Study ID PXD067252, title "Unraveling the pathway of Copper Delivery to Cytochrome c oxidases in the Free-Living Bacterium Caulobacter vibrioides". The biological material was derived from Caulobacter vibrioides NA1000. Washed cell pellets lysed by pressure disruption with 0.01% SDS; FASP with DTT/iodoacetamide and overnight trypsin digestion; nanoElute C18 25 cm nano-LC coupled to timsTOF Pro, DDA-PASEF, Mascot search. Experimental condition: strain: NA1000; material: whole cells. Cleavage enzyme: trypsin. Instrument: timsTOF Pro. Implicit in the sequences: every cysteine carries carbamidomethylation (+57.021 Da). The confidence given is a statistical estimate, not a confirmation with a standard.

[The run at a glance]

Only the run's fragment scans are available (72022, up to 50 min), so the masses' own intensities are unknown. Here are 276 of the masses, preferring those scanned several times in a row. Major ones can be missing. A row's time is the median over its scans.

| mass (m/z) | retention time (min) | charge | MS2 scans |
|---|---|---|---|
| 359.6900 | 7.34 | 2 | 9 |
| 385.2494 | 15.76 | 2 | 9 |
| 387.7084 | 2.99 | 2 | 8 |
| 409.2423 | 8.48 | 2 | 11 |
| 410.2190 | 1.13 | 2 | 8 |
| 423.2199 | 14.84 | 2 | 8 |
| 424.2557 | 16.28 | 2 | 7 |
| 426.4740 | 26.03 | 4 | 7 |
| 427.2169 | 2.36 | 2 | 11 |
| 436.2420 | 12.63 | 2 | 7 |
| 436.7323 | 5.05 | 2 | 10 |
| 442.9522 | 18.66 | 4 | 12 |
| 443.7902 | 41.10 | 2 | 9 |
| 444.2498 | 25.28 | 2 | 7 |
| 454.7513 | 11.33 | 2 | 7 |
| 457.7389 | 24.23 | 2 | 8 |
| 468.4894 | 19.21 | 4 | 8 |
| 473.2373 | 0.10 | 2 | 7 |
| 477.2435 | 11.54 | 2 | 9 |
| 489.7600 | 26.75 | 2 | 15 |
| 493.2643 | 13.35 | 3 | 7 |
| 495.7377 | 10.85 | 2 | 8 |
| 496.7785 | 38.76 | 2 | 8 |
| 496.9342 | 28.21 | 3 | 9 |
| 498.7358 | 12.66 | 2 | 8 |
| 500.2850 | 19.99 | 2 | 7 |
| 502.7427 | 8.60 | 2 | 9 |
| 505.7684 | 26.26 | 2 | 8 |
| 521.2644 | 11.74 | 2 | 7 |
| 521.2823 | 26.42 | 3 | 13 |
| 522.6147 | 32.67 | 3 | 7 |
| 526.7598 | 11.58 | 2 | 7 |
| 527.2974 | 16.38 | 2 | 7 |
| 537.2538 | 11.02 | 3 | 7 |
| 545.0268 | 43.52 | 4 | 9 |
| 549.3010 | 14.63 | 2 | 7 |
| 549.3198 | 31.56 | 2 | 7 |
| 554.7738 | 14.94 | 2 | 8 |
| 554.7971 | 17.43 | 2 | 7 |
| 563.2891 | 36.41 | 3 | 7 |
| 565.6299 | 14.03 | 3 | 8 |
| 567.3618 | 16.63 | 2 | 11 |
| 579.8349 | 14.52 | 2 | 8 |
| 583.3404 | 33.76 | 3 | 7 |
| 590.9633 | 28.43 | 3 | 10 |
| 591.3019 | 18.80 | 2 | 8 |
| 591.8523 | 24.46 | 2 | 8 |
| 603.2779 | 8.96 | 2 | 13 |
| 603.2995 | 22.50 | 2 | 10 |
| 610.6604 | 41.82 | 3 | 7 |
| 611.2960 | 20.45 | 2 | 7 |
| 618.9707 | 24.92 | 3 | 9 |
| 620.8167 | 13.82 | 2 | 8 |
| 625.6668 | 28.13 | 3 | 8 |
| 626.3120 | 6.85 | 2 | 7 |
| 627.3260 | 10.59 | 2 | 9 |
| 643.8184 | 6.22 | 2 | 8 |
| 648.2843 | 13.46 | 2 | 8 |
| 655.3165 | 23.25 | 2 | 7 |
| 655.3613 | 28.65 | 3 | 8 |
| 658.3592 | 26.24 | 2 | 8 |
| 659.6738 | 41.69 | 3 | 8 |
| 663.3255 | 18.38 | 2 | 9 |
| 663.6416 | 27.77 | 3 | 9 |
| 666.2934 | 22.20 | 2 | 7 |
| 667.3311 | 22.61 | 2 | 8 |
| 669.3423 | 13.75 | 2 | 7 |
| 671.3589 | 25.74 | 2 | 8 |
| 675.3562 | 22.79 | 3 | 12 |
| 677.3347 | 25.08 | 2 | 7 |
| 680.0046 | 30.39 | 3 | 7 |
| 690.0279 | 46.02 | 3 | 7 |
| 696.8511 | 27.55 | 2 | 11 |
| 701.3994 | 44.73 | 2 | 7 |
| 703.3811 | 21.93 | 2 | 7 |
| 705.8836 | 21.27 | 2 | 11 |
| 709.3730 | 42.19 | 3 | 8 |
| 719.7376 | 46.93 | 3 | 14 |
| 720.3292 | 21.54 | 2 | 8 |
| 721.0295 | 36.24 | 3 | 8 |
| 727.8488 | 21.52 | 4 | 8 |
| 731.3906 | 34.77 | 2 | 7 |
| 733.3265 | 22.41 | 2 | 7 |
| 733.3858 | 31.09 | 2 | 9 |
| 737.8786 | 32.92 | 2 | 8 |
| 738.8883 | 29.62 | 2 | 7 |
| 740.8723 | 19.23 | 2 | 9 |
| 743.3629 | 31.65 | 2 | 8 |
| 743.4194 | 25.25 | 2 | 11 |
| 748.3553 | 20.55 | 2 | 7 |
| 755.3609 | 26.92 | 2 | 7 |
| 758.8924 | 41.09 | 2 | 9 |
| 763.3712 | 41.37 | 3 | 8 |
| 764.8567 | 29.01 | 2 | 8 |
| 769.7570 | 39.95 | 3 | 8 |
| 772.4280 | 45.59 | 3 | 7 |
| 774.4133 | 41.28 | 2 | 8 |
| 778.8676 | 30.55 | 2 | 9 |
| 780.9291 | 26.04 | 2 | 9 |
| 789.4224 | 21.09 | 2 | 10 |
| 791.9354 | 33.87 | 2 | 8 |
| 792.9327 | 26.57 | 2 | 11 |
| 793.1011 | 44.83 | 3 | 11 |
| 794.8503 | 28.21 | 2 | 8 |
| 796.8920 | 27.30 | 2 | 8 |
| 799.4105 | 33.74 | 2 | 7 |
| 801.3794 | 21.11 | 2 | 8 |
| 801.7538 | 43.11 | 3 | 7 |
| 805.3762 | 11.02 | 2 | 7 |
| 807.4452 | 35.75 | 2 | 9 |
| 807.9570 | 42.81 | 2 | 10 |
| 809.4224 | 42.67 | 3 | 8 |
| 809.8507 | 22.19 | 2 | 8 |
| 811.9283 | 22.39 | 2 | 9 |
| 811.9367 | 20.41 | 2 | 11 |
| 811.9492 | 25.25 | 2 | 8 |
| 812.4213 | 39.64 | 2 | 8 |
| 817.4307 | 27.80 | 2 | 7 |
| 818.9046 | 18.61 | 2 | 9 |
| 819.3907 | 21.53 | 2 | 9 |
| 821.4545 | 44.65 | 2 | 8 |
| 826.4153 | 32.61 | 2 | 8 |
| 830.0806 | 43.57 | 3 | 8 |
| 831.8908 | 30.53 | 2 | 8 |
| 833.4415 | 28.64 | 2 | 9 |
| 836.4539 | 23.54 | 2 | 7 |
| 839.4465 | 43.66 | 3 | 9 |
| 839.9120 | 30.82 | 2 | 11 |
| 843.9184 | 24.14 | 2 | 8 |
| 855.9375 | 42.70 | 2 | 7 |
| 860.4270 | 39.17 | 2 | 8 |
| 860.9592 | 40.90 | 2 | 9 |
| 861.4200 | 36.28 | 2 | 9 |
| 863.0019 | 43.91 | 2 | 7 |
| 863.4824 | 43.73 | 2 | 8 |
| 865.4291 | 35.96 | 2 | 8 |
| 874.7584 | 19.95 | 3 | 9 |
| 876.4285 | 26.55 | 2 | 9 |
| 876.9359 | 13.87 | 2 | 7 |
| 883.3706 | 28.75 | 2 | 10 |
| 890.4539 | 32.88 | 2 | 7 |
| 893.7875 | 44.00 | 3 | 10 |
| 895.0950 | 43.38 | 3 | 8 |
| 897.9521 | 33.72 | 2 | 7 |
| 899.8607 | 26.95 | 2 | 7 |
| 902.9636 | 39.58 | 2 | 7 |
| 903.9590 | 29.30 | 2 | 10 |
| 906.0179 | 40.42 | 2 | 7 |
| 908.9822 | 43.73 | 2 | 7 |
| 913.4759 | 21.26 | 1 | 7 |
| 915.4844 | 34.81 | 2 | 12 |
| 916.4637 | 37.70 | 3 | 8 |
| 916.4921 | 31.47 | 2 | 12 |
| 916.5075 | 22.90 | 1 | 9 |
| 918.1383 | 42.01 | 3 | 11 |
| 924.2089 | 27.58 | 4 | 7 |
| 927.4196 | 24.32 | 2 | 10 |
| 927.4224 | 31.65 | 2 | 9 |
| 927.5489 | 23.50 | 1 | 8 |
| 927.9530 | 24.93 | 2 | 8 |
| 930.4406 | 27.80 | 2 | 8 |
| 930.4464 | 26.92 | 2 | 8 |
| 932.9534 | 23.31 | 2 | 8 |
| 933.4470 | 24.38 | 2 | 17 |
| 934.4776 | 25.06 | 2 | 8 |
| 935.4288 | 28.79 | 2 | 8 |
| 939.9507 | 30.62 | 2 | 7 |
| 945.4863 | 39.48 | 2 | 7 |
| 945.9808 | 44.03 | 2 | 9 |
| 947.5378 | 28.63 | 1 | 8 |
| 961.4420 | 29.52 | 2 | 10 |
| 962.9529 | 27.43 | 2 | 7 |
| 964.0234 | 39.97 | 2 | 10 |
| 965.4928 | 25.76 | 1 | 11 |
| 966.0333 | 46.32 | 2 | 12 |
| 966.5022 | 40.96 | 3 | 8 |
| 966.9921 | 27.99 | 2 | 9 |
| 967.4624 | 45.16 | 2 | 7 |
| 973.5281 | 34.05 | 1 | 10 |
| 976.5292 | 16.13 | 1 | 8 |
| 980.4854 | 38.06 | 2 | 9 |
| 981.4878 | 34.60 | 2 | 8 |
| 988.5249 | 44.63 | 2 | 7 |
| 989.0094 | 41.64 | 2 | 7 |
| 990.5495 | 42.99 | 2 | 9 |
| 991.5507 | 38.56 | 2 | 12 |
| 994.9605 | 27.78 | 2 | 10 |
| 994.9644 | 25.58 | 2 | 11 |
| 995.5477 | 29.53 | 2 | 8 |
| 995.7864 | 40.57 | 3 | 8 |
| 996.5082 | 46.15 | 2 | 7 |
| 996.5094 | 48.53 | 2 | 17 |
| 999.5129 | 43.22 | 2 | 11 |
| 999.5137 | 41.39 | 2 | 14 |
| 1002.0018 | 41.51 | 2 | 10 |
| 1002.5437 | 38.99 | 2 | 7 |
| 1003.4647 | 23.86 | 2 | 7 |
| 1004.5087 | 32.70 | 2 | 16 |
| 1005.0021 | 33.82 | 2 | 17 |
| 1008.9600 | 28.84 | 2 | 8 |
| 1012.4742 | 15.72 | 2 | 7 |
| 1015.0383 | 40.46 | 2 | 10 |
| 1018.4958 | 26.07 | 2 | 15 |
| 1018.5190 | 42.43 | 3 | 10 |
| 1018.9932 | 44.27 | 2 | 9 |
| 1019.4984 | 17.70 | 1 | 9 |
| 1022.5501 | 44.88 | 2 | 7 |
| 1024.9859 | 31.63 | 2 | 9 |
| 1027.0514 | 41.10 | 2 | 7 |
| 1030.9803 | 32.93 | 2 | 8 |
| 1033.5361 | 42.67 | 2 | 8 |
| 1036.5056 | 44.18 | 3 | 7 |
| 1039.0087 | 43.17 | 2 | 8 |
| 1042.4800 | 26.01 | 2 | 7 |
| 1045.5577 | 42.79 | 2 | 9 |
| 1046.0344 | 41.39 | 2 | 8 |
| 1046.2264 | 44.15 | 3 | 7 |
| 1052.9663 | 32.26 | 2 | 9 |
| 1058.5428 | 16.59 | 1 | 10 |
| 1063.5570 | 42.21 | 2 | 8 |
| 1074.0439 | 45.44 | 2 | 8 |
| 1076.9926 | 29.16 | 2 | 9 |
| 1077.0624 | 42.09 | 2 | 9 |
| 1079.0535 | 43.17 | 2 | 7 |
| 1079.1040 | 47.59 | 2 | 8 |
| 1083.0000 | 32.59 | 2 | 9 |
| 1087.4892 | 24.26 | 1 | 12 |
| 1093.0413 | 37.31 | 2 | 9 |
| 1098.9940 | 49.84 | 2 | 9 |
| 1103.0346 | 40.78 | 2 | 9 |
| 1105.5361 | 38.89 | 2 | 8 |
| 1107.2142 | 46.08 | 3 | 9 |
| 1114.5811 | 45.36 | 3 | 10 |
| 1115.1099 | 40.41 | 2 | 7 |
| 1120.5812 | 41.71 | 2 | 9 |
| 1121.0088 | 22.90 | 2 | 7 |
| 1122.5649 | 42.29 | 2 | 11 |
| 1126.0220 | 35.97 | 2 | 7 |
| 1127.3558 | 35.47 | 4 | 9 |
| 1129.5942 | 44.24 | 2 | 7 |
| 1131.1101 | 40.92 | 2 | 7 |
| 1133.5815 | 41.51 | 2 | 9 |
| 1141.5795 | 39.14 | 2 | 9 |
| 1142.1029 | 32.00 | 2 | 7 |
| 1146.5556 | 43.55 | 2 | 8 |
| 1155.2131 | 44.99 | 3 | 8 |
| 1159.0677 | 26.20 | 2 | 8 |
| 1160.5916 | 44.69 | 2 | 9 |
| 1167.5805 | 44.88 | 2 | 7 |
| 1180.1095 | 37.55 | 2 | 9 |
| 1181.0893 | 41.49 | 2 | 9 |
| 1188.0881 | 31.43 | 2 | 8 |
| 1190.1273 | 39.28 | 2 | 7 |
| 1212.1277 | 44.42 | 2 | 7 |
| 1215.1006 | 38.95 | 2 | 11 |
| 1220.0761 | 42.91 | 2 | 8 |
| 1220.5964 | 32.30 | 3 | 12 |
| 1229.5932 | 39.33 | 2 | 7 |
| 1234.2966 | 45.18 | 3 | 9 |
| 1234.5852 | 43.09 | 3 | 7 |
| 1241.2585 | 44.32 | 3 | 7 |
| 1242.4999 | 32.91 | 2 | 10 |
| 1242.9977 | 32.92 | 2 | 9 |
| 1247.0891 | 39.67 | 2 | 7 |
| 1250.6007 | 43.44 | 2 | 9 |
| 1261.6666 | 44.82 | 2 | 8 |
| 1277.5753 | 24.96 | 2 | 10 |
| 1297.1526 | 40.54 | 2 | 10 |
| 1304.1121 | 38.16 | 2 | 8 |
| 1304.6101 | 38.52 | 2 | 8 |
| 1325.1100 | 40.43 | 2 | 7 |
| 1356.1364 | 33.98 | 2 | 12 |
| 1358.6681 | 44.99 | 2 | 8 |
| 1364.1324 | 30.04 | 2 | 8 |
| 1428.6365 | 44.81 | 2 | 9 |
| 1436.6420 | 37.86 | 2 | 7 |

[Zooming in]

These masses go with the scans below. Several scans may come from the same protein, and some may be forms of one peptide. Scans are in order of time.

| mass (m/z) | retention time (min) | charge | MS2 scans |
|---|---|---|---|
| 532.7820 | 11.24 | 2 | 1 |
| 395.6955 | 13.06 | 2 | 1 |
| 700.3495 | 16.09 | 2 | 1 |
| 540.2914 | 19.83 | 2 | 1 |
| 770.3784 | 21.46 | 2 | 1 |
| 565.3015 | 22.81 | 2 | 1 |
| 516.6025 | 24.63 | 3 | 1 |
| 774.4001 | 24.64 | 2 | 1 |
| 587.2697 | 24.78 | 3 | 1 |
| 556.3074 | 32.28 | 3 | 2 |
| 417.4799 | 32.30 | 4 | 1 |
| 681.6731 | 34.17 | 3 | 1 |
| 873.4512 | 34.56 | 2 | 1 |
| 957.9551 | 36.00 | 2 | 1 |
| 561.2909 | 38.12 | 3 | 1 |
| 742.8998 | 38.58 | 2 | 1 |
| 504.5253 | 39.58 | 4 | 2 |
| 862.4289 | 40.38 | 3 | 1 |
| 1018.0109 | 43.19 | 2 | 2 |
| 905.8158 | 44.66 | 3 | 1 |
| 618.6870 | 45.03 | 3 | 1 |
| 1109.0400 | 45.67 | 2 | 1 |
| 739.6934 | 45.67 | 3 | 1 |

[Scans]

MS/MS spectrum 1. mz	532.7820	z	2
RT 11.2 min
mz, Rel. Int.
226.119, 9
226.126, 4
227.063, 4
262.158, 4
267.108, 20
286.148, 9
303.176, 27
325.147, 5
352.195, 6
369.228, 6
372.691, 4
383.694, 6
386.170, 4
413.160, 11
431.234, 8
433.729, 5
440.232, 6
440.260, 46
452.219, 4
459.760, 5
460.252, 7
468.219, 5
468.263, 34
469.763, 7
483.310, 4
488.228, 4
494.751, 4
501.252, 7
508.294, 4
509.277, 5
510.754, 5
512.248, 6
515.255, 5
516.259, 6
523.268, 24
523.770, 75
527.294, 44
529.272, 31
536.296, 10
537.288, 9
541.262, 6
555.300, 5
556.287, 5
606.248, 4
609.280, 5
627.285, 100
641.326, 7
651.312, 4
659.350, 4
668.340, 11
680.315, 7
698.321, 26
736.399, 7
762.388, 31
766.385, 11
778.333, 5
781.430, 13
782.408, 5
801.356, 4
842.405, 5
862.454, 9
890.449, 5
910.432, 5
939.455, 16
Plausible peptides:
#1 EHLRPEQR (confidence 95%)
From: Aminobenzoyl-glutamate utilization protein B (CCNA_01625, A0A0H3C7W5)
What each peak is: 267.108 [b2], 286.148 [y2-NH3], 303.176 [y2], 352.195 [a3], 372.691 [b6-H2O²⁺], 468.263 [y7²⁺], 508.294 [a4], 512.248 [y4-NH3], 523.770 [parent-H2O²⁺], 529.272 [y4], 536.296 [b4], 668.340 [y5-NH3], 762.388 [b6], 781.430 [y6-NH3], 862.454 [a7], 890.449 [b7]
Another precursor seems to contribute: GSRPNDAPPR/2 at m/z 533.77, with 440.260 [y4], 627.285 [b6], 698.321 [b7], 766.385 [y7]

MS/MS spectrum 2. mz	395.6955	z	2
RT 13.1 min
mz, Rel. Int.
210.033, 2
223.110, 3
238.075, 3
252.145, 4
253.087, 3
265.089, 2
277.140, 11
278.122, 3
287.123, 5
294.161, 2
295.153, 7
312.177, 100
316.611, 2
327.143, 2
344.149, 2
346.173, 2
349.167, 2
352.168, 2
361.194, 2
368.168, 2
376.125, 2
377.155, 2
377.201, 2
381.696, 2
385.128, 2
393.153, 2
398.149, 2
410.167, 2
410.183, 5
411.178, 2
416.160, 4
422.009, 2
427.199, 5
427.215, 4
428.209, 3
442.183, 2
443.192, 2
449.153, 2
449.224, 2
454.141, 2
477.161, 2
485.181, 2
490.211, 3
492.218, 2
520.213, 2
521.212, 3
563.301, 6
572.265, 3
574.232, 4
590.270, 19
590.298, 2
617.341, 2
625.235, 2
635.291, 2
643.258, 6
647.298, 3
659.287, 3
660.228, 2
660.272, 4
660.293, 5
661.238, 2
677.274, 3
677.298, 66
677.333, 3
Plausible peptides: no reliable match

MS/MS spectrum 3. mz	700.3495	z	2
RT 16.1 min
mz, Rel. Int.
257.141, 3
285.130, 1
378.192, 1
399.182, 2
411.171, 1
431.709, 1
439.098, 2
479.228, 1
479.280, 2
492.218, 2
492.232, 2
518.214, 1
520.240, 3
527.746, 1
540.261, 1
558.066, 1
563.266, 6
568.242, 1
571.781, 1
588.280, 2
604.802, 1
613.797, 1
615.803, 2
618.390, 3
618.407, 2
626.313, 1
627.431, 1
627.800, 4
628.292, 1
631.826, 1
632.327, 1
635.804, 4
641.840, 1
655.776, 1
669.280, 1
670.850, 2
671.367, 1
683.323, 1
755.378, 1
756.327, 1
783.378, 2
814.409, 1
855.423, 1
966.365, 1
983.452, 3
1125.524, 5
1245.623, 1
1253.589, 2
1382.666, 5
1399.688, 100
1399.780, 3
Plausible peptides:
#1 HFNRPMAEAAQK (confidence 99%)
From: Aminobenzoyl-glutamate utilization protein B (CCNA_01625, A0A0H3C7W5)
What each peak is: 257.141 [a2], 285.130 [b2], 399.182 [b3], 492.232 [b8²⁺], 527.746 [b9²⁺], 563.266 [b10²⁺], 631.826 [y11²⁺], 632.327 [y11²⁺ iso1], 755.378 [a6], 783.378 [b6], 983.452 [b8], 1125.524 [b10], 1245.623 [y11-NH3], 1253.589 [b11], 1399.688 [parent]

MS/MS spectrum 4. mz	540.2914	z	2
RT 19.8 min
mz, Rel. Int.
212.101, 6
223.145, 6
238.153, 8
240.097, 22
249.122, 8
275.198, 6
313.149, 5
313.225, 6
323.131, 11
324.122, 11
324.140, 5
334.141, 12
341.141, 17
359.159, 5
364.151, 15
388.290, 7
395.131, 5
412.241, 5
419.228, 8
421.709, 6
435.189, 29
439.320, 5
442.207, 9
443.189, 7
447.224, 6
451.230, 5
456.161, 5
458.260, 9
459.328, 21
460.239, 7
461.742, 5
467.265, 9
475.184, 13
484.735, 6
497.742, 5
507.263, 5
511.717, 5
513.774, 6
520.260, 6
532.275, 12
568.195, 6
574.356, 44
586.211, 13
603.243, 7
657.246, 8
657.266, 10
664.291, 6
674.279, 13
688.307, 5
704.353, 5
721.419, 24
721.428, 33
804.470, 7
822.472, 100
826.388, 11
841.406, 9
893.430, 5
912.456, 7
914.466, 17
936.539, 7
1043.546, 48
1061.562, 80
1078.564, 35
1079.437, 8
Plausible peptides:
#1 EQTFDAIKK (confidence 99%)
From: Aminobenzoyl-glutamate utilization protein B (CCNA_01625, A0A0H3C7W5)
What each peak is: 240.097 [b2-H2O], 313.225 [internal AIK], 334.141 [internal FDA], 341.141 [b3-H2O], 359.159 [b3], 364.151 [internal TFD], 388.290 [y3], 435.189 [internal TFDA], 447.224 [internal FDAI], 459.328 [y4], 574.356 [y5], 603.243 [b5-H2O], 674.279 [b6-H2O], 721.428 [y6], 804.470 [y7-H2O], 822.472 [y7]

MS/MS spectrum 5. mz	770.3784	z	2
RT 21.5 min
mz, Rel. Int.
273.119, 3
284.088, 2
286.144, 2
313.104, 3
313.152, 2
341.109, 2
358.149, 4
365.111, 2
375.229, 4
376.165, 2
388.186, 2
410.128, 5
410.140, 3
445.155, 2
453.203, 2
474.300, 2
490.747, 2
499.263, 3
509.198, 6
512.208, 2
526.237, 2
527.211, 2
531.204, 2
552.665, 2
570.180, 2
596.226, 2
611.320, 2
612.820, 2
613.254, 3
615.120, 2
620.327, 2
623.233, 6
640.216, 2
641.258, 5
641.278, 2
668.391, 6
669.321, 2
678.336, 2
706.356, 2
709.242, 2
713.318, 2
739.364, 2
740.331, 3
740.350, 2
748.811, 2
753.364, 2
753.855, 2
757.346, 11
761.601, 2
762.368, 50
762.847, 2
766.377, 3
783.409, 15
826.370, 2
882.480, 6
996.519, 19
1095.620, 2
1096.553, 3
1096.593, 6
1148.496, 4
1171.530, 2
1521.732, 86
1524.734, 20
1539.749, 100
Plausible peptides:
#1 QGDGSVNVDGHVTVR (confidence 99%)
From: Magnesium and cobalt efflux protein corB (CCNA_03112, A0A0H3CDZ1)
What each peak is: 273.119 [a3], 284.088 [b3-NH3], 341.109 [b4-NH3], 375.229 [y3], 474.300 [y4], 527.211 [b6-NH3], 611.320 [y12-H2O²⁺], 620.327 [y12²⁺], 641.258 [b7-NH3], 668.391 [y6], 669.321 [y13-NH3²⁺], 706.356 [y14²⁺], 740.331 [b8-NH3], 757.346 [b8], 766.377 [y7-NH3], 783.409 [y7], 882.480 [y8], 996.519 [y9], 1148.496 [b12-NH3], 1539.749 [parent]

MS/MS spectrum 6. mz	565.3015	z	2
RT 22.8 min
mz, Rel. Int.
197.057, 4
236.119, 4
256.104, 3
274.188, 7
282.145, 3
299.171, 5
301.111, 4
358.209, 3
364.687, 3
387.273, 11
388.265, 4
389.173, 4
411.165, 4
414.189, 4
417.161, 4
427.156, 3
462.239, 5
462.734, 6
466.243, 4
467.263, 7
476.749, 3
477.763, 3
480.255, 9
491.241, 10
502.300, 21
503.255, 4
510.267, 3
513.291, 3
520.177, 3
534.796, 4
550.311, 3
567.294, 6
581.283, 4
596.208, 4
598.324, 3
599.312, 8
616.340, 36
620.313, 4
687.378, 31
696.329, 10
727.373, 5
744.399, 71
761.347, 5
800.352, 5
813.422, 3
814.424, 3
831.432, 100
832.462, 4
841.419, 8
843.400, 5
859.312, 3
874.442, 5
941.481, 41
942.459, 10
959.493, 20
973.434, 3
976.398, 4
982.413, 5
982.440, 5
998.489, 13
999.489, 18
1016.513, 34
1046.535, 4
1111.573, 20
Plausible peptides:
#1 LGQSGANDLVR (confidence 99%)
From: Short-chain fatty acids transporter (CCNA_00614, A0A0H3C552)
What each peak is: 274.188 [y2], 282.145 [b3-NH3], 299.171 [b3], 387.273 [y3], 480.255 [y9²⁺], 502.300 [y4], 598.324 [y5-H2O], 599.312 [y5-NH3], 616.340 [y5], 687.378 [y6], 727.373 [y7-NH3], 744.399 [y7], 813.422 [y8-H2O], 814.424 [y8-H2O iso1], 831.432 [y8], 941.481 [y9-H2O], 942.459 [y9-NH3], 959.493 [y9], 999.489 [y10-NH3], 1016.513 [y10]

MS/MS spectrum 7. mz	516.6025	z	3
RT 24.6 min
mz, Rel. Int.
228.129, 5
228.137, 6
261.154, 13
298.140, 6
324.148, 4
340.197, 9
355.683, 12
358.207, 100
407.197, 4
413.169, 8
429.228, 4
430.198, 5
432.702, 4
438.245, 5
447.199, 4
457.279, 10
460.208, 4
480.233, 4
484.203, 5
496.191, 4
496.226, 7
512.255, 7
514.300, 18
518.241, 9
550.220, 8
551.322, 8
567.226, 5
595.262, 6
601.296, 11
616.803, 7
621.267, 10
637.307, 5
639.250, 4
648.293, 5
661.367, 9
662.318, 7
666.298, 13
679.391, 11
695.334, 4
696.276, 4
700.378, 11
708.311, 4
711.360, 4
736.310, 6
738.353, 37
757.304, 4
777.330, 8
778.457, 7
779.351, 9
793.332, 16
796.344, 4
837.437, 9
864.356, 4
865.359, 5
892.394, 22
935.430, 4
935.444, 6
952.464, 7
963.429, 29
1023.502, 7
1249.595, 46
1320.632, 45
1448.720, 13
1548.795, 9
Plausible peptides:
#1 VKAPEADHWGVPGGK (confidence 99%)
From: Phosphohydrolase, MutT/nudix family (CCNA_01623, A0A0H3C727)
What each peak is: 261.154 [y3], 298.140 [internal APE], 324.148 [internal HW], 340.197 [y4-H2O], 358.207 [y4], 413.169 [internal PEAD], 457.279 [y5], 480.233 [internal HWGV], 496.191 [internal DHWG], 512.255 [y10²⁺], 514.300 [y6], 700.378 [y7], 711.360 [b7], 736.310 [internal PEADHW], 837.437 [y8], 935.444 [y9-NH3], 952.464 [y9], 1023.502 [y10], 1249.595 [y12], 1320.632 [y13], 1448.720 [y14]

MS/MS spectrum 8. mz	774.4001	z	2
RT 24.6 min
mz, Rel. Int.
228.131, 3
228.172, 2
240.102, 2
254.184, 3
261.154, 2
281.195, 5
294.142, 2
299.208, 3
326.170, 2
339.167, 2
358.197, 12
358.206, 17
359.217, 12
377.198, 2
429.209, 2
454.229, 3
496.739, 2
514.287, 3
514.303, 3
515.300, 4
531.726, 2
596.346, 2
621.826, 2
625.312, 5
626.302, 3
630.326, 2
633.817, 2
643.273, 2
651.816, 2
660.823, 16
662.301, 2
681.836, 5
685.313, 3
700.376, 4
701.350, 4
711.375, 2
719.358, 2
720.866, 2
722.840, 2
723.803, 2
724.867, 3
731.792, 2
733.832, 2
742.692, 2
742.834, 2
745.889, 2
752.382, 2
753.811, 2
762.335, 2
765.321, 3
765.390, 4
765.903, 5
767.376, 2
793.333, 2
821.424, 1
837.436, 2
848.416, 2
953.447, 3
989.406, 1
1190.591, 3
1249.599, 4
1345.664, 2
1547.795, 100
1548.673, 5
The same neutral mass as scan 7, in a different charge state and at about the same time. Shared peaks include scan 7's b7, y3, y4, y6, y7, y8 and y12.
Plausible peptides:
#1 VKAPEADHWGVPGGK (confidence 99%)
From: Phosphohydrolase, MutT/nudix family (CCNA_01623, A0A0H3C727)
What each peak is: 228.172 [b2], 261.154 [y3], 281.195 [b3-H2O], 299.208 [b3], 358.206 [y4], 514.303 [y6], 596.346 [b6], 625.312 [y12²⁺], 651.816 [y13-H2O²⁺], 660.823 [y13²⁺], 700.376 [y7], 701.350 [b14²⁺], 711.375 [b7], 724.867 [y14²⁺], 765.390 [parent-H2O²⁺], 765.903 [parent-NH3²⁺], 837.436 [y8], 848.416 [b8], 1190.591 [b11], 1249.599 [y12], 1547.795 [parent]

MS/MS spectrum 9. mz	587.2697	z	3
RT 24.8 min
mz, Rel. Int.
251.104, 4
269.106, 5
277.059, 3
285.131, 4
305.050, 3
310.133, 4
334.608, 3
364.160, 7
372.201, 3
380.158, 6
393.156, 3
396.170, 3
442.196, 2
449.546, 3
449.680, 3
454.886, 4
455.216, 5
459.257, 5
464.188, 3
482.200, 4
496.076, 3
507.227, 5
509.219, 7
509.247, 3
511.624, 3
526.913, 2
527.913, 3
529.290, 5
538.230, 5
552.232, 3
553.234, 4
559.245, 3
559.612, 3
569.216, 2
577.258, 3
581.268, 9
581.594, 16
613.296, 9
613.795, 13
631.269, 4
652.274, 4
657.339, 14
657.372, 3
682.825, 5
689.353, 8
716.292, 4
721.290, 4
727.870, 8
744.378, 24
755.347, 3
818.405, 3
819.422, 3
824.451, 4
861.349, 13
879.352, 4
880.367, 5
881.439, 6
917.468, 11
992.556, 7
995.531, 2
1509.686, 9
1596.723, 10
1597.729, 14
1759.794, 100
Plausible peptides:
#1 YSFHGESAHSAGAPWR (confidence 99%)
From: Aminobenzoyl-glutamate utilization protein B (CCNA_01625, A0A0H3C7W5)
What each peak is: 251.104 [b2], 380.158 [b3-H2O], 529.290 [y4], 552.232 [b10²⁺], 581.268 [parent-H2O³⁺], 581.594 [parent-NH3³⁺], 613.296 [y12²⁺], 613.795 [y12²⁺ iso1], 657.339 [y6], 721.290 [b6], 744.378 [y7], 755.347 [y14²⁺], 861.349 [b8-H2O], 879.352 [b8], 881.439 [y8], 1509.686 [y14], 1596.723 [y15], 1597.729 [y15 iso1], 1759.794 [parent]

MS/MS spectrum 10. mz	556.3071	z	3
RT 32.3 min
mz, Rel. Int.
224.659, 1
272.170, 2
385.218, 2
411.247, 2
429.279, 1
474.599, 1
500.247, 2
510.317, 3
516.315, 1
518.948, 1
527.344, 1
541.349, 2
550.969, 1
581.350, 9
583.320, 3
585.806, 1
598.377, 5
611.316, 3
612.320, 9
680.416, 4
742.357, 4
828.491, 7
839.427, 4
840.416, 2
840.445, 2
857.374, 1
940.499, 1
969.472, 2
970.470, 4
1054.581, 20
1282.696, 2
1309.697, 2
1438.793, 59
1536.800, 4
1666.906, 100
Plausible peptides:
#1 IDLRDPEMVAVRPR (confidence 98%)
From: Cell division protein FtsQ (ftsQ, B8H082)
What each peak is: 272.170 [y2], 385.218 [internal DLR], 411.247 [y3-NH3], 500.247 [internal DLRD], 510.317 [y4-NH3], 527.344 [y4], 581.350 [y5-NH3], 598.377 [y5], 611.316 [b11-H2O²⁺], 680.416 [y6-NH3], 828.491 [y7], 839.427 [b7], 940.499 [y8-NH3], 970.470 [b8], 1054.581 [y9], 1438.793 [y12], 1536.800 [y13-NH3], 1666.906 [parent]

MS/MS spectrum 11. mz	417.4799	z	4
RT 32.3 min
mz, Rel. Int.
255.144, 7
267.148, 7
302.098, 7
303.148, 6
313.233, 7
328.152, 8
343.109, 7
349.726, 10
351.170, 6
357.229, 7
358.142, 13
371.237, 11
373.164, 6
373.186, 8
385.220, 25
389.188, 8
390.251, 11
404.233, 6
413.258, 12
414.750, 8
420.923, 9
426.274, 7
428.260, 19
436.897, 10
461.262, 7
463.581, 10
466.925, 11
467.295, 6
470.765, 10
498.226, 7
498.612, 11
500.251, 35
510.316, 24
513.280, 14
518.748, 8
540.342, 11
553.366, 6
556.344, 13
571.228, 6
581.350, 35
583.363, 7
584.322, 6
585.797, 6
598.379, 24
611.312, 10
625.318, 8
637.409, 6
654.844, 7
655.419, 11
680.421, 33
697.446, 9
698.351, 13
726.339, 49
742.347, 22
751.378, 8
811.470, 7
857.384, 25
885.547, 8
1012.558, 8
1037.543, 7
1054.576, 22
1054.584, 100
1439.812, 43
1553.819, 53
Plausible peptides:
#1 IDLRDPEMVAVRPR (confidence 90%)
From: Cell division protein FtsQ (ftsQ, B8H082)
What each peak is: 255.144 [y2-NH3], 358.142 [internal PEM], 385.220 [internal DLR], 414.750 [y7²⁺], 510.316 [y4-NH3], 581.350 [y5-NH3], 598.379 [y5], 654.844 [y11-NH3²⁺], 680.421 [y6-NH3], 697.446 [y6], 811.470 [y7-NH3], 1054.584 [y9], 1553.819 [y13]

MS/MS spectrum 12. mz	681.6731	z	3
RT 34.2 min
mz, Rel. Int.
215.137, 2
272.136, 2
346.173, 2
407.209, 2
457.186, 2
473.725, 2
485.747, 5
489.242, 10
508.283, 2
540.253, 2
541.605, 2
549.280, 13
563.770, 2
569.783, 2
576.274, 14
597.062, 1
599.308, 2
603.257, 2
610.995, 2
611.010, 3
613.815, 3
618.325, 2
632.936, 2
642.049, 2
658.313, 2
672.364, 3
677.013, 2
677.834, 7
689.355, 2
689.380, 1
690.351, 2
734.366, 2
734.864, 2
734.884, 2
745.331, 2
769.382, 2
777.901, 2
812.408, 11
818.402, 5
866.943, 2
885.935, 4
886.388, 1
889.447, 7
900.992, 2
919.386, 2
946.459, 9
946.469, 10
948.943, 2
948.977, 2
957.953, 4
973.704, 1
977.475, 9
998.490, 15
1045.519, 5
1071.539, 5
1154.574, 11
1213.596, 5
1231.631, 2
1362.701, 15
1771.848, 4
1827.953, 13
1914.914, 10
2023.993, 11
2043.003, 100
Plausible peptides:
#1 KGSPTFGHWVGAELSAENR (confidence 99%)
From: dTDP-4-dehydrorhamnose 3,5-epimerase (CCNA_03748, A0A0H3CD10)
What each peak is: 272.136 [y2-NH3], 473.725 [y9²⁺], 489.242 [y4], 540.253 [internal PTFGH], 549.280 [b10²⁺], 576.274 [y5], 618.325 [b6], 658.313 [b7-NH3], 677.834 [b13²⁺], 689.355 [y6], 734.366 [b14²⁺], 734.864 [b14²⁺ iso1], 769.382 [b15-NH3²⁺], 777.901 [b15²⁺], 812.408 [b8], 818.402 [y7], 885.935 [y16²⁺], 889.447 [y8], 946.459 [y9], 948.943 [y18-H2O²⁺], 957.953 [y18²⁺], 998.490 [b9], 1045.519 [y10], 1154.574 [b11], 1213.596 [y11-H2O], 1231.631 [y11], 1914.914 [y18], 2043.003 [parent]

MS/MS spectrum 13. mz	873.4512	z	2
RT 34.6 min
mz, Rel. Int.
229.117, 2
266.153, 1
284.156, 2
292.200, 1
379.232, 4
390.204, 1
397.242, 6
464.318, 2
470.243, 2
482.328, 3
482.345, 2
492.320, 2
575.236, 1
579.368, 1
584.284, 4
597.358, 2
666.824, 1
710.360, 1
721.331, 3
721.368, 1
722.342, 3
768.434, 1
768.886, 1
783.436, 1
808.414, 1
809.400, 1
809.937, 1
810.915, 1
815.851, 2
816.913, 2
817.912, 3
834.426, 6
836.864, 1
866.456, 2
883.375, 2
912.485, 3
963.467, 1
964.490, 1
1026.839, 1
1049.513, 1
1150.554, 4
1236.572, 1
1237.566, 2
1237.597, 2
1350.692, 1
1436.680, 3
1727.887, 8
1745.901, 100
Plausible peptides:
#1 LPVSLSWELHNDHAK (confidence 99%)
From: Uncharacterized protein (CCNA_01135, A0A0H3C776)
What each peak is: 292.200 [b3-H2O], 379.232 [b4-H2O], 397.242 [b4], 470.243 [y4], 492.320 [b5-H2O], 584.284 [y5], 597.358 [b6], 666.824 [y11-NH3²⁺], 721.331 [y6], 783.436 [b7], 816.913 [y14²⁺], 834.426 [y7], 912.485 [b8], 963.467 [y8], 1236.572 [y10], 1436.680 [y12], 1745.901 [parent]

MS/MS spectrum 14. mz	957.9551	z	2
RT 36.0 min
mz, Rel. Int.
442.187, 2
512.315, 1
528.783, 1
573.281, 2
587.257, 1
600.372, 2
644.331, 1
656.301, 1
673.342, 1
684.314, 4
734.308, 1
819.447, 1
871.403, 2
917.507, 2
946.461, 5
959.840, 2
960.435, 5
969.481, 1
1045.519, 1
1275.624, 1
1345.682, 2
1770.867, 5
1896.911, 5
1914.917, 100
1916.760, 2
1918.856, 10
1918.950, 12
Against scan 12, this peptide measures about 128.10 Da lighter. Recurring here: that scan's y9 and y10. Moved by the same mass: that scan's b8 to 684.314 (b7 here).
Plausible peptides:
#1 GSPTFGHWVGAELSAENR (confidence 60%)
From: dTDP-4-dehydrorhamnose 3,5-epimerase (CCNA_03748, A0A0H3CD10), if the peptide is right
What each peak is: 684.314 [b7], 946.461 [y9], 1045.519 [y10], 1770.867 [y16], 1914.917 [parent]

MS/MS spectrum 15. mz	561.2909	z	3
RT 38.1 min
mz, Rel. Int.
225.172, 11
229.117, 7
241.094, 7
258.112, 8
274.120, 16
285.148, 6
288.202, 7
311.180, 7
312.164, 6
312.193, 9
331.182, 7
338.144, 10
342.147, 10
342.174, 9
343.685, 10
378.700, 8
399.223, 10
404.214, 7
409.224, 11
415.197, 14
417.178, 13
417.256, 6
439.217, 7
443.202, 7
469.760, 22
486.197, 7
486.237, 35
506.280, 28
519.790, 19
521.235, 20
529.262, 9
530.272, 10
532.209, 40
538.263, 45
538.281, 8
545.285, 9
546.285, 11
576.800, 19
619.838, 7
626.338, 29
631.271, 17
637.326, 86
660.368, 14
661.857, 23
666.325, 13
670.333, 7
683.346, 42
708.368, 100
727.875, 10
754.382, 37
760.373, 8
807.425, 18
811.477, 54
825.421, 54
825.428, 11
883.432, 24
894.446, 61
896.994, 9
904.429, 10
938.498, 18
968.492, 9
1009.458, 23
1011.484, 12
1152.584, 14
Plausible peptides:
#1 LDMAVDVLAAHEEIR (confidence 99%)
From: Magnesium and cobalt efflux protein corB (CCNA_03112, A0A0H3CDZ1)
What each peak is: 229.117 [b2], 288.202 [y2], 338.144 [internal AHE], 342.147 [b3-H2O], 342.174 [y5²⁺], 399.223 [internal DVLA], 404.214 [y7-H2O²⁺], 417.178 [internal DMAV], 469.760 [y8²⁺], 529.262 [y4-NH3], 530.272 [b5], 546.285 [y4], 576.800 [y10²⁺], 626.338 [y11²⁺], 661.857 [y12²⁺], 666.325 [y5-NH3], 683.346 [y5], 754.382 [y6], 807.425 [y7-H2O], 825.421 [y7], 938.498 [y8], 1152.584 [y10]

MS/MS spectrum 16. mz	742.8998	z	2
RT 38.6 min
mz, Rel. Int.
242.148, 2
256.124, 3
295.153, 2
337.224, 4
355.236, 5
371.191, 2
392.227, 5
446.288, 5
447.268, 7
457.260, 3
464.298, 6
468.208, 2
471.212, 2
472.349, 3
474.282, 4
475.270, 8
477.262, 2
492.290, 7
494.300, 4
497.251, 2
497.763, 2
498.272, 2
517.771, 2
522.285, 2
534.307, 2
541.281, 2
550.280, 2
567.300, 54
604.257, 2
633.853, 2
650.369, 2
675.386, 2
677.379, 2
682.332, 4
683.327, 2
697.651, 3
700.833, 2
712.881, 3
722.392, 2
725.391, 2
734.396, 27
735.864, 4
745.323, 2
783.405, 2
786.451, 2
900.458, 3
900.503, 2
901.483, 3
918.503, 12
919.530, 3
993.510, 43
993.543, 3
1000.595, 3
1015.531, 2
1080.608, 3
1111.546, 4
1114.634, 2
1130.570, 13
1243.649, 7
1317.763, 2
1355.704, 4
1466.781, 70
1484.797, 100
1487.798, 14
Plausible peptides: not identified

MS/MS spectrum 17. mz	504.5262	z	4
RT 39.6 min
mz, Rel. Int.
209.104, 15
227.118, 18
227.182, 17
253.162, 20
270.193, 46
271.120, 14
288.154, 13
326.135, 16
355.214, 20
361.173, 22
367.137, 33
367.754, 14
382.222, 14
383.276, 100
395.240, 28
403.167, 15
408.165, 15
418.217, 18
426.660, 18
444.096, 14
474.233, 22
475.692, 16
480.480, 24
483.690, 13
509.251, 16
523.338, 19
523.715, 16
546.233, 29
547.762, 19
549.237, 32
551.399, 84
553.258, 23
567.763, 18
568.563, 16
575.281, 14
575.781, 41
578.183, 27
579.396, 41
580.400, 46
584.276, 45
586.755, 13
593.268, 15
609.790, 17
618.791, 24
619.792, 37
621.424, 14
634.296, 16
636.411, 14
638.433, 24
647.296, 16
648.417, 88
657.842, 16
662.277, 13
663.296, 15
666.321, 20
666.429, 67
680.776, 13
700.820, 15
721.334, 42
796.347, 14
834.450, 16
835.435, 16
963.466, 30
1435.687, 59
Relative to scan 13, the neutral mass is about 269.19 Da heavier. Shared peaks include scan 13's y5, y6 and y8. Moved by the same mass: scan 13's b4 to 666.429 (b6 here).
Plausible peptides:
#1 LRLPVSLSWELHNDHAK (confidence 99%)
From: Uncharacterized protein (CCNA_01135, A0A0H3C776)
What each peak is: 253.162 [b2-NH3], 270.193 [b2], 288.154 [internal SLS], 355.214 [y3], 361.173 [y6²⁺], 367.137 [internal HND], 383.276 [b3], 474.233 [internal SLSW], 551.399 [a5], 575.281 [y9²⁺], 579.396 [b5], 584.276 [y5], 609.790 [y10-H2O²⁺], 618.791 [y10²⁺], 638.433 [a6], 648.417 [b6-H2O], 666.321 [y11-H2O²⁺], 666.429 [b6], 721.334 [y6], 963.466 [y8]

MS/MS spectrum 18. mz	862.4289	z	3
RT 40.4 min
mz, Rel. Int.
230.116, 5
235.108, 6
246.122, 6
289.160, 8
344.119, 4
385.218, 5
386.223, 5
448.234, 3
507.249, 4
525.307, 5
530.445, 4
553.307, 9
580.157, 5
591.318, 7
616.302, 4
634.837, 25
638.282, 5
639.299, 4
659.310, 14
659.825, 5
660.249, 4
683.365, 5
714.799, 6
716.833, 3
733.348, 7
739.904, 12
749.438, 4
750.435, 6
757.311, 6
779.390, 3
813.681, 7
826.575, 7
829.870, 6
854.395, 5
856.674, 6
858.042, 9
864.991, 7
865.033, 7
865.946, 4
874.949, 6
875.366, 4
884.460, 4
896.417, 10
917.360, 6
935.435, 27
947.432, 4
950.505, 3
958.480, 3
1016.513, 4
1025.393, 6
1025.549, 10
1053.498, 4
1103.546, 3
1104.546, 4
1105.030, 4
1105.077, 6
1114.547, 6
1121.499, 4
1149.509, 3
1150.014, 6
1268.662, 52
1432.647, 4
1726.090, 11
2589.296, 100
Plausible peptides:
#1 LRDPAPVEFKDPLGDPGEGFSWR (confidence 99%)
From: Uncharacterized protein (CCNA_01135, A0A0H3C776)
What each peak is: 385.218 [b3], 448.234 [y3], 553.307 [b5], 634.837 [b11²⁺], 659.310 [y12²⁺], 683.365 [b12²⁺], 716.833 [y13²⁺], 739.904 [b13²⁺], 749.438 [b7], 854.395 [y15²⁺], 865.946 [b16-NH3²⁺], 935.435 [y8], 958.480 [b18-H2O²⁺], 1025.549 [b9], 1104.546 [b21-NH3²⁺], 1268.662 [b11], 1432.647 [y13]

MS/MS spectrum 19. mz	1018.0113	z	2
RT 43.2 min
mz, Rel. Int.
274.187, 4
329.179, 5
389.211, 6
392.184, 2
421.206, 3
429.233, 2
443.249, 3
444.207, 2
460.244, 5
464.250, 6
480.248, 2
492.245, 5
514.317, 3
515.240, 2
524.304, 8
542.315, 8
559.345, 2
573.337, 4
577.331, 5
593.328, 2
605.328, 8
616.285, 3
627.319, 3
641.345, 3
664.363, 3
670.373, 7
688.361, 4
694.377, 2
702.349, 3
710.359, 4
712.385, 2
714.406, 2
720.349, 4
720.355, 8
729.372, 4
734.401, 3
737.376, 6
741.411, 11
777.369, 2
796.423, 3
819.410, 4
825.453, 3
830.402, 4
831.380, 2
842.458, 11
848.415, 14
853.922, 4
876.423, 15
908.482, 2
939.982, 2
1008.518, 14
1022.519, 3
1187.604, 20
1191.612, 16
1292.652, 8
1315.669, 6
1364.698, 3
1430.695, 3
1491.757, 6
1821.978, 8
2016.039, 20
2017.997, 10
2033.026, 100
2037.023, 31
Plausible peptides:
#1 ASGLYLDQPTLGMDLADVR (confidence 99%)
From: Cell division protein FtsQ (ftsQ, B8H082)
What each peak is: 274.187 [y2], 329.179 [b4], 389.211 [y3], 392.184 [internal YLD], 421.206 [internal SGLY], 460.244 [y4], 464.250 [a5], 492.245 [b5], 573.337 [y5], 577.331 [a6], 605.328 [b6], 688.361 [y6], 702.349 [b7-H2O], 720.355 [b7], 819.410 [y7], 830.402 [b8-H2O], 831.380 [b8-NH3], 848.415 [b8], 853.922 [y15²⁺], 876.423 [y8], 1187.604 [y11], 1315.669 [y12], 1430.695 [y13]
Another precursor seems to contribute: LLDTVQATPADTAAALFGEK/2 at m/z 1016.53, with 443.249 [b4], 480.248 [y4], 542.315 [b5], 593.328 [y5], 664.363 [y6], 670.373 [b6], 741.411 [b7], 842.458 [b8], 1022.519 [y10]

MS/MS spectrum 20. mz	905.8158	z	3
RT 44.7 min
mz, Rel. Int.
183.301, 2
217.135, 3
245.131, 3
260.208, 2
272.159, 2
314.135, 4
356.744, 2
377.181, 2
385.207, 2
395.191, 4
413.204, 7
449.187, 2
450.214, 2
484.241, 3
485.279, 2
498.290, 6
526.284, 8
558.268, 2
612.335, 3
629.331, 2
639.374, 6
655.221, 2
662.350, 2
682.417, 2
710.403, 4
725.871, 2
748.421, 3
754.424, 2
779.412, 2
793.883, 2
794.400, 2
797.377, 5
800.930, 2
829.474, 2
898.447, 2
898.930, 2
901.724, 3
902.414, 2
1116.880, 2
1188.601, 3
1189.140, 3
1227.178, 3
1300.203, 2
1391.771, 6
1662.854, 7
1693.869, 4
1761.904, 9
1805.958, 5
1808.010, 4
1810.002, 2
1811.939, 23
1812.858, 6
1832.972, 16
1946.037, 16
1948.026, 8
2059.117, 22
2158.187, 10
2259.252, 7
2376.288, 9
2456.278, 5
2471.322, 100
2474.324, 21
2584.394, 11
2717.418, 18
Plausible peptides:
#1 MLPDTVLIAVEERPALAVWQNHGR (confidence 90%)
From: Cell division protein FtsQ (ftsQ, B8H082)
What each peak is: 217.135 [a2], 245.131 [b2], 314.135 [internal PDT], 413.204 [internal PDTV], 484.241 [y8²⁺], 526.284 [internal PDTVL], 558.268 [b5], 639.374 [internal PDTVLI], 725.871 [b13-NH3²⁺], 797.377 [y6], 1227.178 [y22-H2O²⁺], 1662.854 [y14], 1761.904 [y15], 1832.972 [y16], 1946.037 [y17], 2059.117 [y18], 2158.187 [y19], 2259.252 [y20], 2471.322 [y22], 2584.394 [y23]

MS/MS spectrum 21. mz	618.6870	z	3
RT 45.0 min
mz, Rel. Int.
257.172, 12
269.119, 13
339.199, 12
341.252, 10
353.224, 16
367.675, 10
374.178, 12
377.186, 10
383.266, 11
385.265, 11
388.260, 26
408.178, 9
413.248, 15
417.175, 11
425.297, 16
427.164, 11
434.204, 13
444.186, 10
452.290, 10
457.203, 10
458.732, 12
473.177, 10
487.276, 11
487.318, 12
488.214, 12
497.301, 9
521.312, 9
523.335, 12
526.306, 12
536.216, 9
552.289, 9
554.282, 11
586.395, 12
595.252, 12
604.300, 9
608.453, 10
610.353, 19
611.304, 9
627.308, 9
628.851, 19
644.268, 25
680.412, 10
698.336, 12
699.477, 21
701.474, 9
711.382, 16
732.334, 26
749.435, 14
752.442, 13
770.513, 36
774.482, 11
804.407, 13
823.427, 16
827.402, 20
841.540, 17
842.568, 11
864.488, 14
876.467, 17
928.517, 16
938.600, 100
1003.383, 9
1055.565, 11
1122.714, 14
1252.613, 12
Plausible peptides:
#1 AFGEGAAQLAPAALVVGIAK (confidence 90%)
From: Short-chain fatty acids transporter (CCNA_00614, A0A0H3C552)
What each peak is: 383.266 [internal ALVV], 388.260 [y4], 444.186 [b5-H2O], 452.290 [internal PAALV], 487.318 [y5], 586.395 [y6], 699.477 [y7], 732.334 [b8], 770.513 [y8], 827.402 [b9-H2O], 841.540 [y9], 938.600 [y10], 1122.714 [y12]

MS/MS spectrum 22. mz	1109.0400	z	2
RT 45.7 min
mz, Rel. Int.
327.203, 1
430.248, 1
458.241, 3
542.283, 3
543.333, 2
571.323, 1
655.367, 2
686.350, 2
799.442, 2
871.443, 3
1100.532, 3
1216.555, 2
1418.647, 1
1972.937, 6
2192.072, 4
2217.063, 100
Plausible peptides:
#1 MLGGVLDLSDMDVSEIMVHR (confidence 90%)
From: Magnesium and cobalt efflux protein corB (CCNA_03112, A0A0H3CDZ1)
What each peak is: 430.248 [a5], 458.241 [b5], 542.283 [y4], 543.333 [a6], 571.323 [b6], 655.367 [y5], 686.350 [b7], 799.442 [b8], 871.443 [y7], 1972.937 [y18], 2217.063 [parent]

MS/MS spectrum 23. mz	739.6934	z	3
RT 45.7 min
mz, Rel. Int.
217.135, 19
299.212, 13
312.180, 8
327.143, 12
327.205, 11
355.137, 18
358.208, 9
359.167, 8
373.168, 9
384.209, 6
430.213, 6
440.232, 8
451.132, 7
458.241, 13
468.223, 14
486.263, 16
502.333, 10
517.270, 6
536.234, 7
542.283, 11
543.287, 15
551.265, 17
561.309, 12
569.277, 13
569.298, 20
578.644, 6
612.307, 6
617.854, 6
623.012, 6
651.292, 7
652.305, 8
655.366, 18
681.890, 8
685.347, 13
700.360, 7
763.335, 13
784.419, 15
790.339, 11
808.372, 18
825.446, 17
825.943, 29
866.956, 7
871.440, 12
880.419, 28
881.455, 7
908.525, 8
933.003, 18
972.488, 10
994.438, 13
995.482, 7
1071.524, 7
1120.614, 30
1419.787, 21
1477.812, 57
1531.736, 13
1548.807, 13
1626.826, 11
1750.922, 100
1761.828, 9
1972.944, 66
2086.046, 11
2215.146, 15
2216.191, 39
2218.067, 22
Same neutral mass as scan 22, at another charge and at about the same time. Recurring here: scan 22's b5, y4, y5, y7 and y18.
Plausible peptides:
#1 MLGGVLDLSDMDVSEIMVHR (confidence 90%)
From: Magnesium and cobalt efflux protein corB (CCNA_03112, A0A0H3CDZ1)
What each peak is: 217.135 [a2], 312.180 [y2], 327.205 [internal LGGV], 440.232 [b5-H2O], 458.241 [b5], 542.283 [y4], 655.366 [y5], 784.419 [y6], 871.440 [y7], 880.419 [y15²⁺], 1531.736 [y13], 1972.944 [y18], 2086.046 [y19]

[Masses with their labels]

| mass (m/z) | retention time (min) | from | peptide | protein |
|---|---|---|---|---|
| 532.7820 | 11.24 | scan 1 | EHLRPEQR | Aminobenzoyl-glutamate utilization protein B (A0A0H3C7W5) |
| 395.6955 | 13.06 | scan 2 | no label | - |
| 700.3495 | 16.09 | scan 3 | HFNRPMAEAAQK | Aminobenzoyl-glutamate utilization protein B (A0A0H3C7W5) |
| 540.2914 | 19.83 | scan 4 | EQTFDAIKK | Aminobenzoyl-glutamate utilization protein B (A0A0H3C7W5) |
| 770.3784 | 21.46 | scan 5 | QGDGSVNVDGHVTVR | Magnesium and cobalt efflux protein corB (A0A0H3CDZ1) |
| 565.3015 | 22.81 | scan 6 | LGQSGANDLVR | Short-chain fatty acids transporter (A0A0H3C552) |
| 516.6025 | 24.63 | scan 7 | VKAPEADHWGVPGGK | Phosphohydrolase, MutT/nudix family (A0A0H3C727) |
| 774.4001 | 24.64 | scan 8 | VKAPEADHWGVPGGK | Phosphohydrolase, MutT/nudix family (A0A0H3C727) |
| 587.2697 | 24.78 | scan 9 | YSFHGESAHSAGAPWR | Aminobenzoyl-glutamate utilization protein B (A0A0H3C7W5) |
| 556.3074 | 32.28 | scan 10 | IDLRDPEMVAVRPR | ftsQ |
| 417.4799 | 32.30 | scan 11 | IDLRDPEMVAVRPR | ftsQ |
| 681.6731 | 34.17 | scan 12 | KGSPTFGHWVGAELSAENR | dTDP-4-dehydrorhamnose 3,5-epimerase (A0A0H3CD10) |
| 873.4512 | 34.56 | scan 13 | LPVSLSWELHNDHAK | Uncharacterized protein (A0A0H3C776) |
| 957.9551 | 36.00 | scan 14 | GSPTFGHWVGAELSAENR (uncertain) | dTDP-4-dehydrorhamnose 3,5-epimerase (A0A0H3CD10), if the peptide is right |
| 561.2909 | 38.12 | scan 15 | LDMAVDVLAAHEEIR | Magnesium and cobalt efflux protein corB (A0A0H3CDZ1) |
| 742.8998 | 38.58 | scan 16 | no label | - |
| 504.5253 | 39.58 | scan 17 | LRLPVSLSWELHNDHAK | Uncharacterized protein (A0A0H3C776) |
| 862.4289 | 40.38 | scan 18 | LRDPAPVEFKDPLGDPGEGFSWR | Uncharacterized protein (A0A0H3C776) |
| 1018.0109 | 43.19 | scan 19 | ASGLYLDQPTLGMDLADVR | ftsQ |
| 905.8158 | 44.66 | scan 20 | MLPDTVLIAVEERPALAVWQNHGR | ftsQ |
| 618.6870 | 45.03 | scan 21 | AFGEGAAQLAPAALVVGIAK | Short-chain fatty acids transporter (A0A0H3C552) |
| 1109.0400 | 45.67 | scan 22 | MLGGVLDLSDMDVSEIMVHR | Magnesium and cobalt efflux protein corB (A0A0H3CDZ1) |
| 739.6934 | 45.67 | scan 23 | MLGGVLDLSDMDVSEIMVHR | Magnesium and cobalt efflux protein corB (A0A0H3CDZ1) |

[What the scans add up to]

- Scans 1, 3, 4 and 9: 4 peptides of Aminobenzoyl-glutamate utilization protein B (CCNA_01625, A0A0H3C7W5). These scans cover residues 226-241, 261-268, 295-303 and 335-346 of its 539 residues.
- Scans 5, 15, 22 and 23: 3 peptides of Magnesium and cobalt efflux protein corB (CCNA_03112, A0A0H3CDZ1). These scans cover residues 161-175, 194-213 and 346-360 of its 428 residues.
- Scans 6 and 21: 2 peptides of Short-chain fatty acids transporter (CCNA_00614, A0A0H3C552). These scans cover residues 323-353 of its 495 residues.
- Scans 10, 11, 19 and 20: 3 peptides of Cell division protein FtsQ (ftsQ, B8H082). These scans cover residues 115-133, 150-173 and 276-289 of its 302 residues.
- Scans 13, 17 and 18: 3 peptides of Uncharacterized protein (CCNA_01135, A0A0H3C776). These scans cover residues 34-56 and 68-84 of its 105 residues.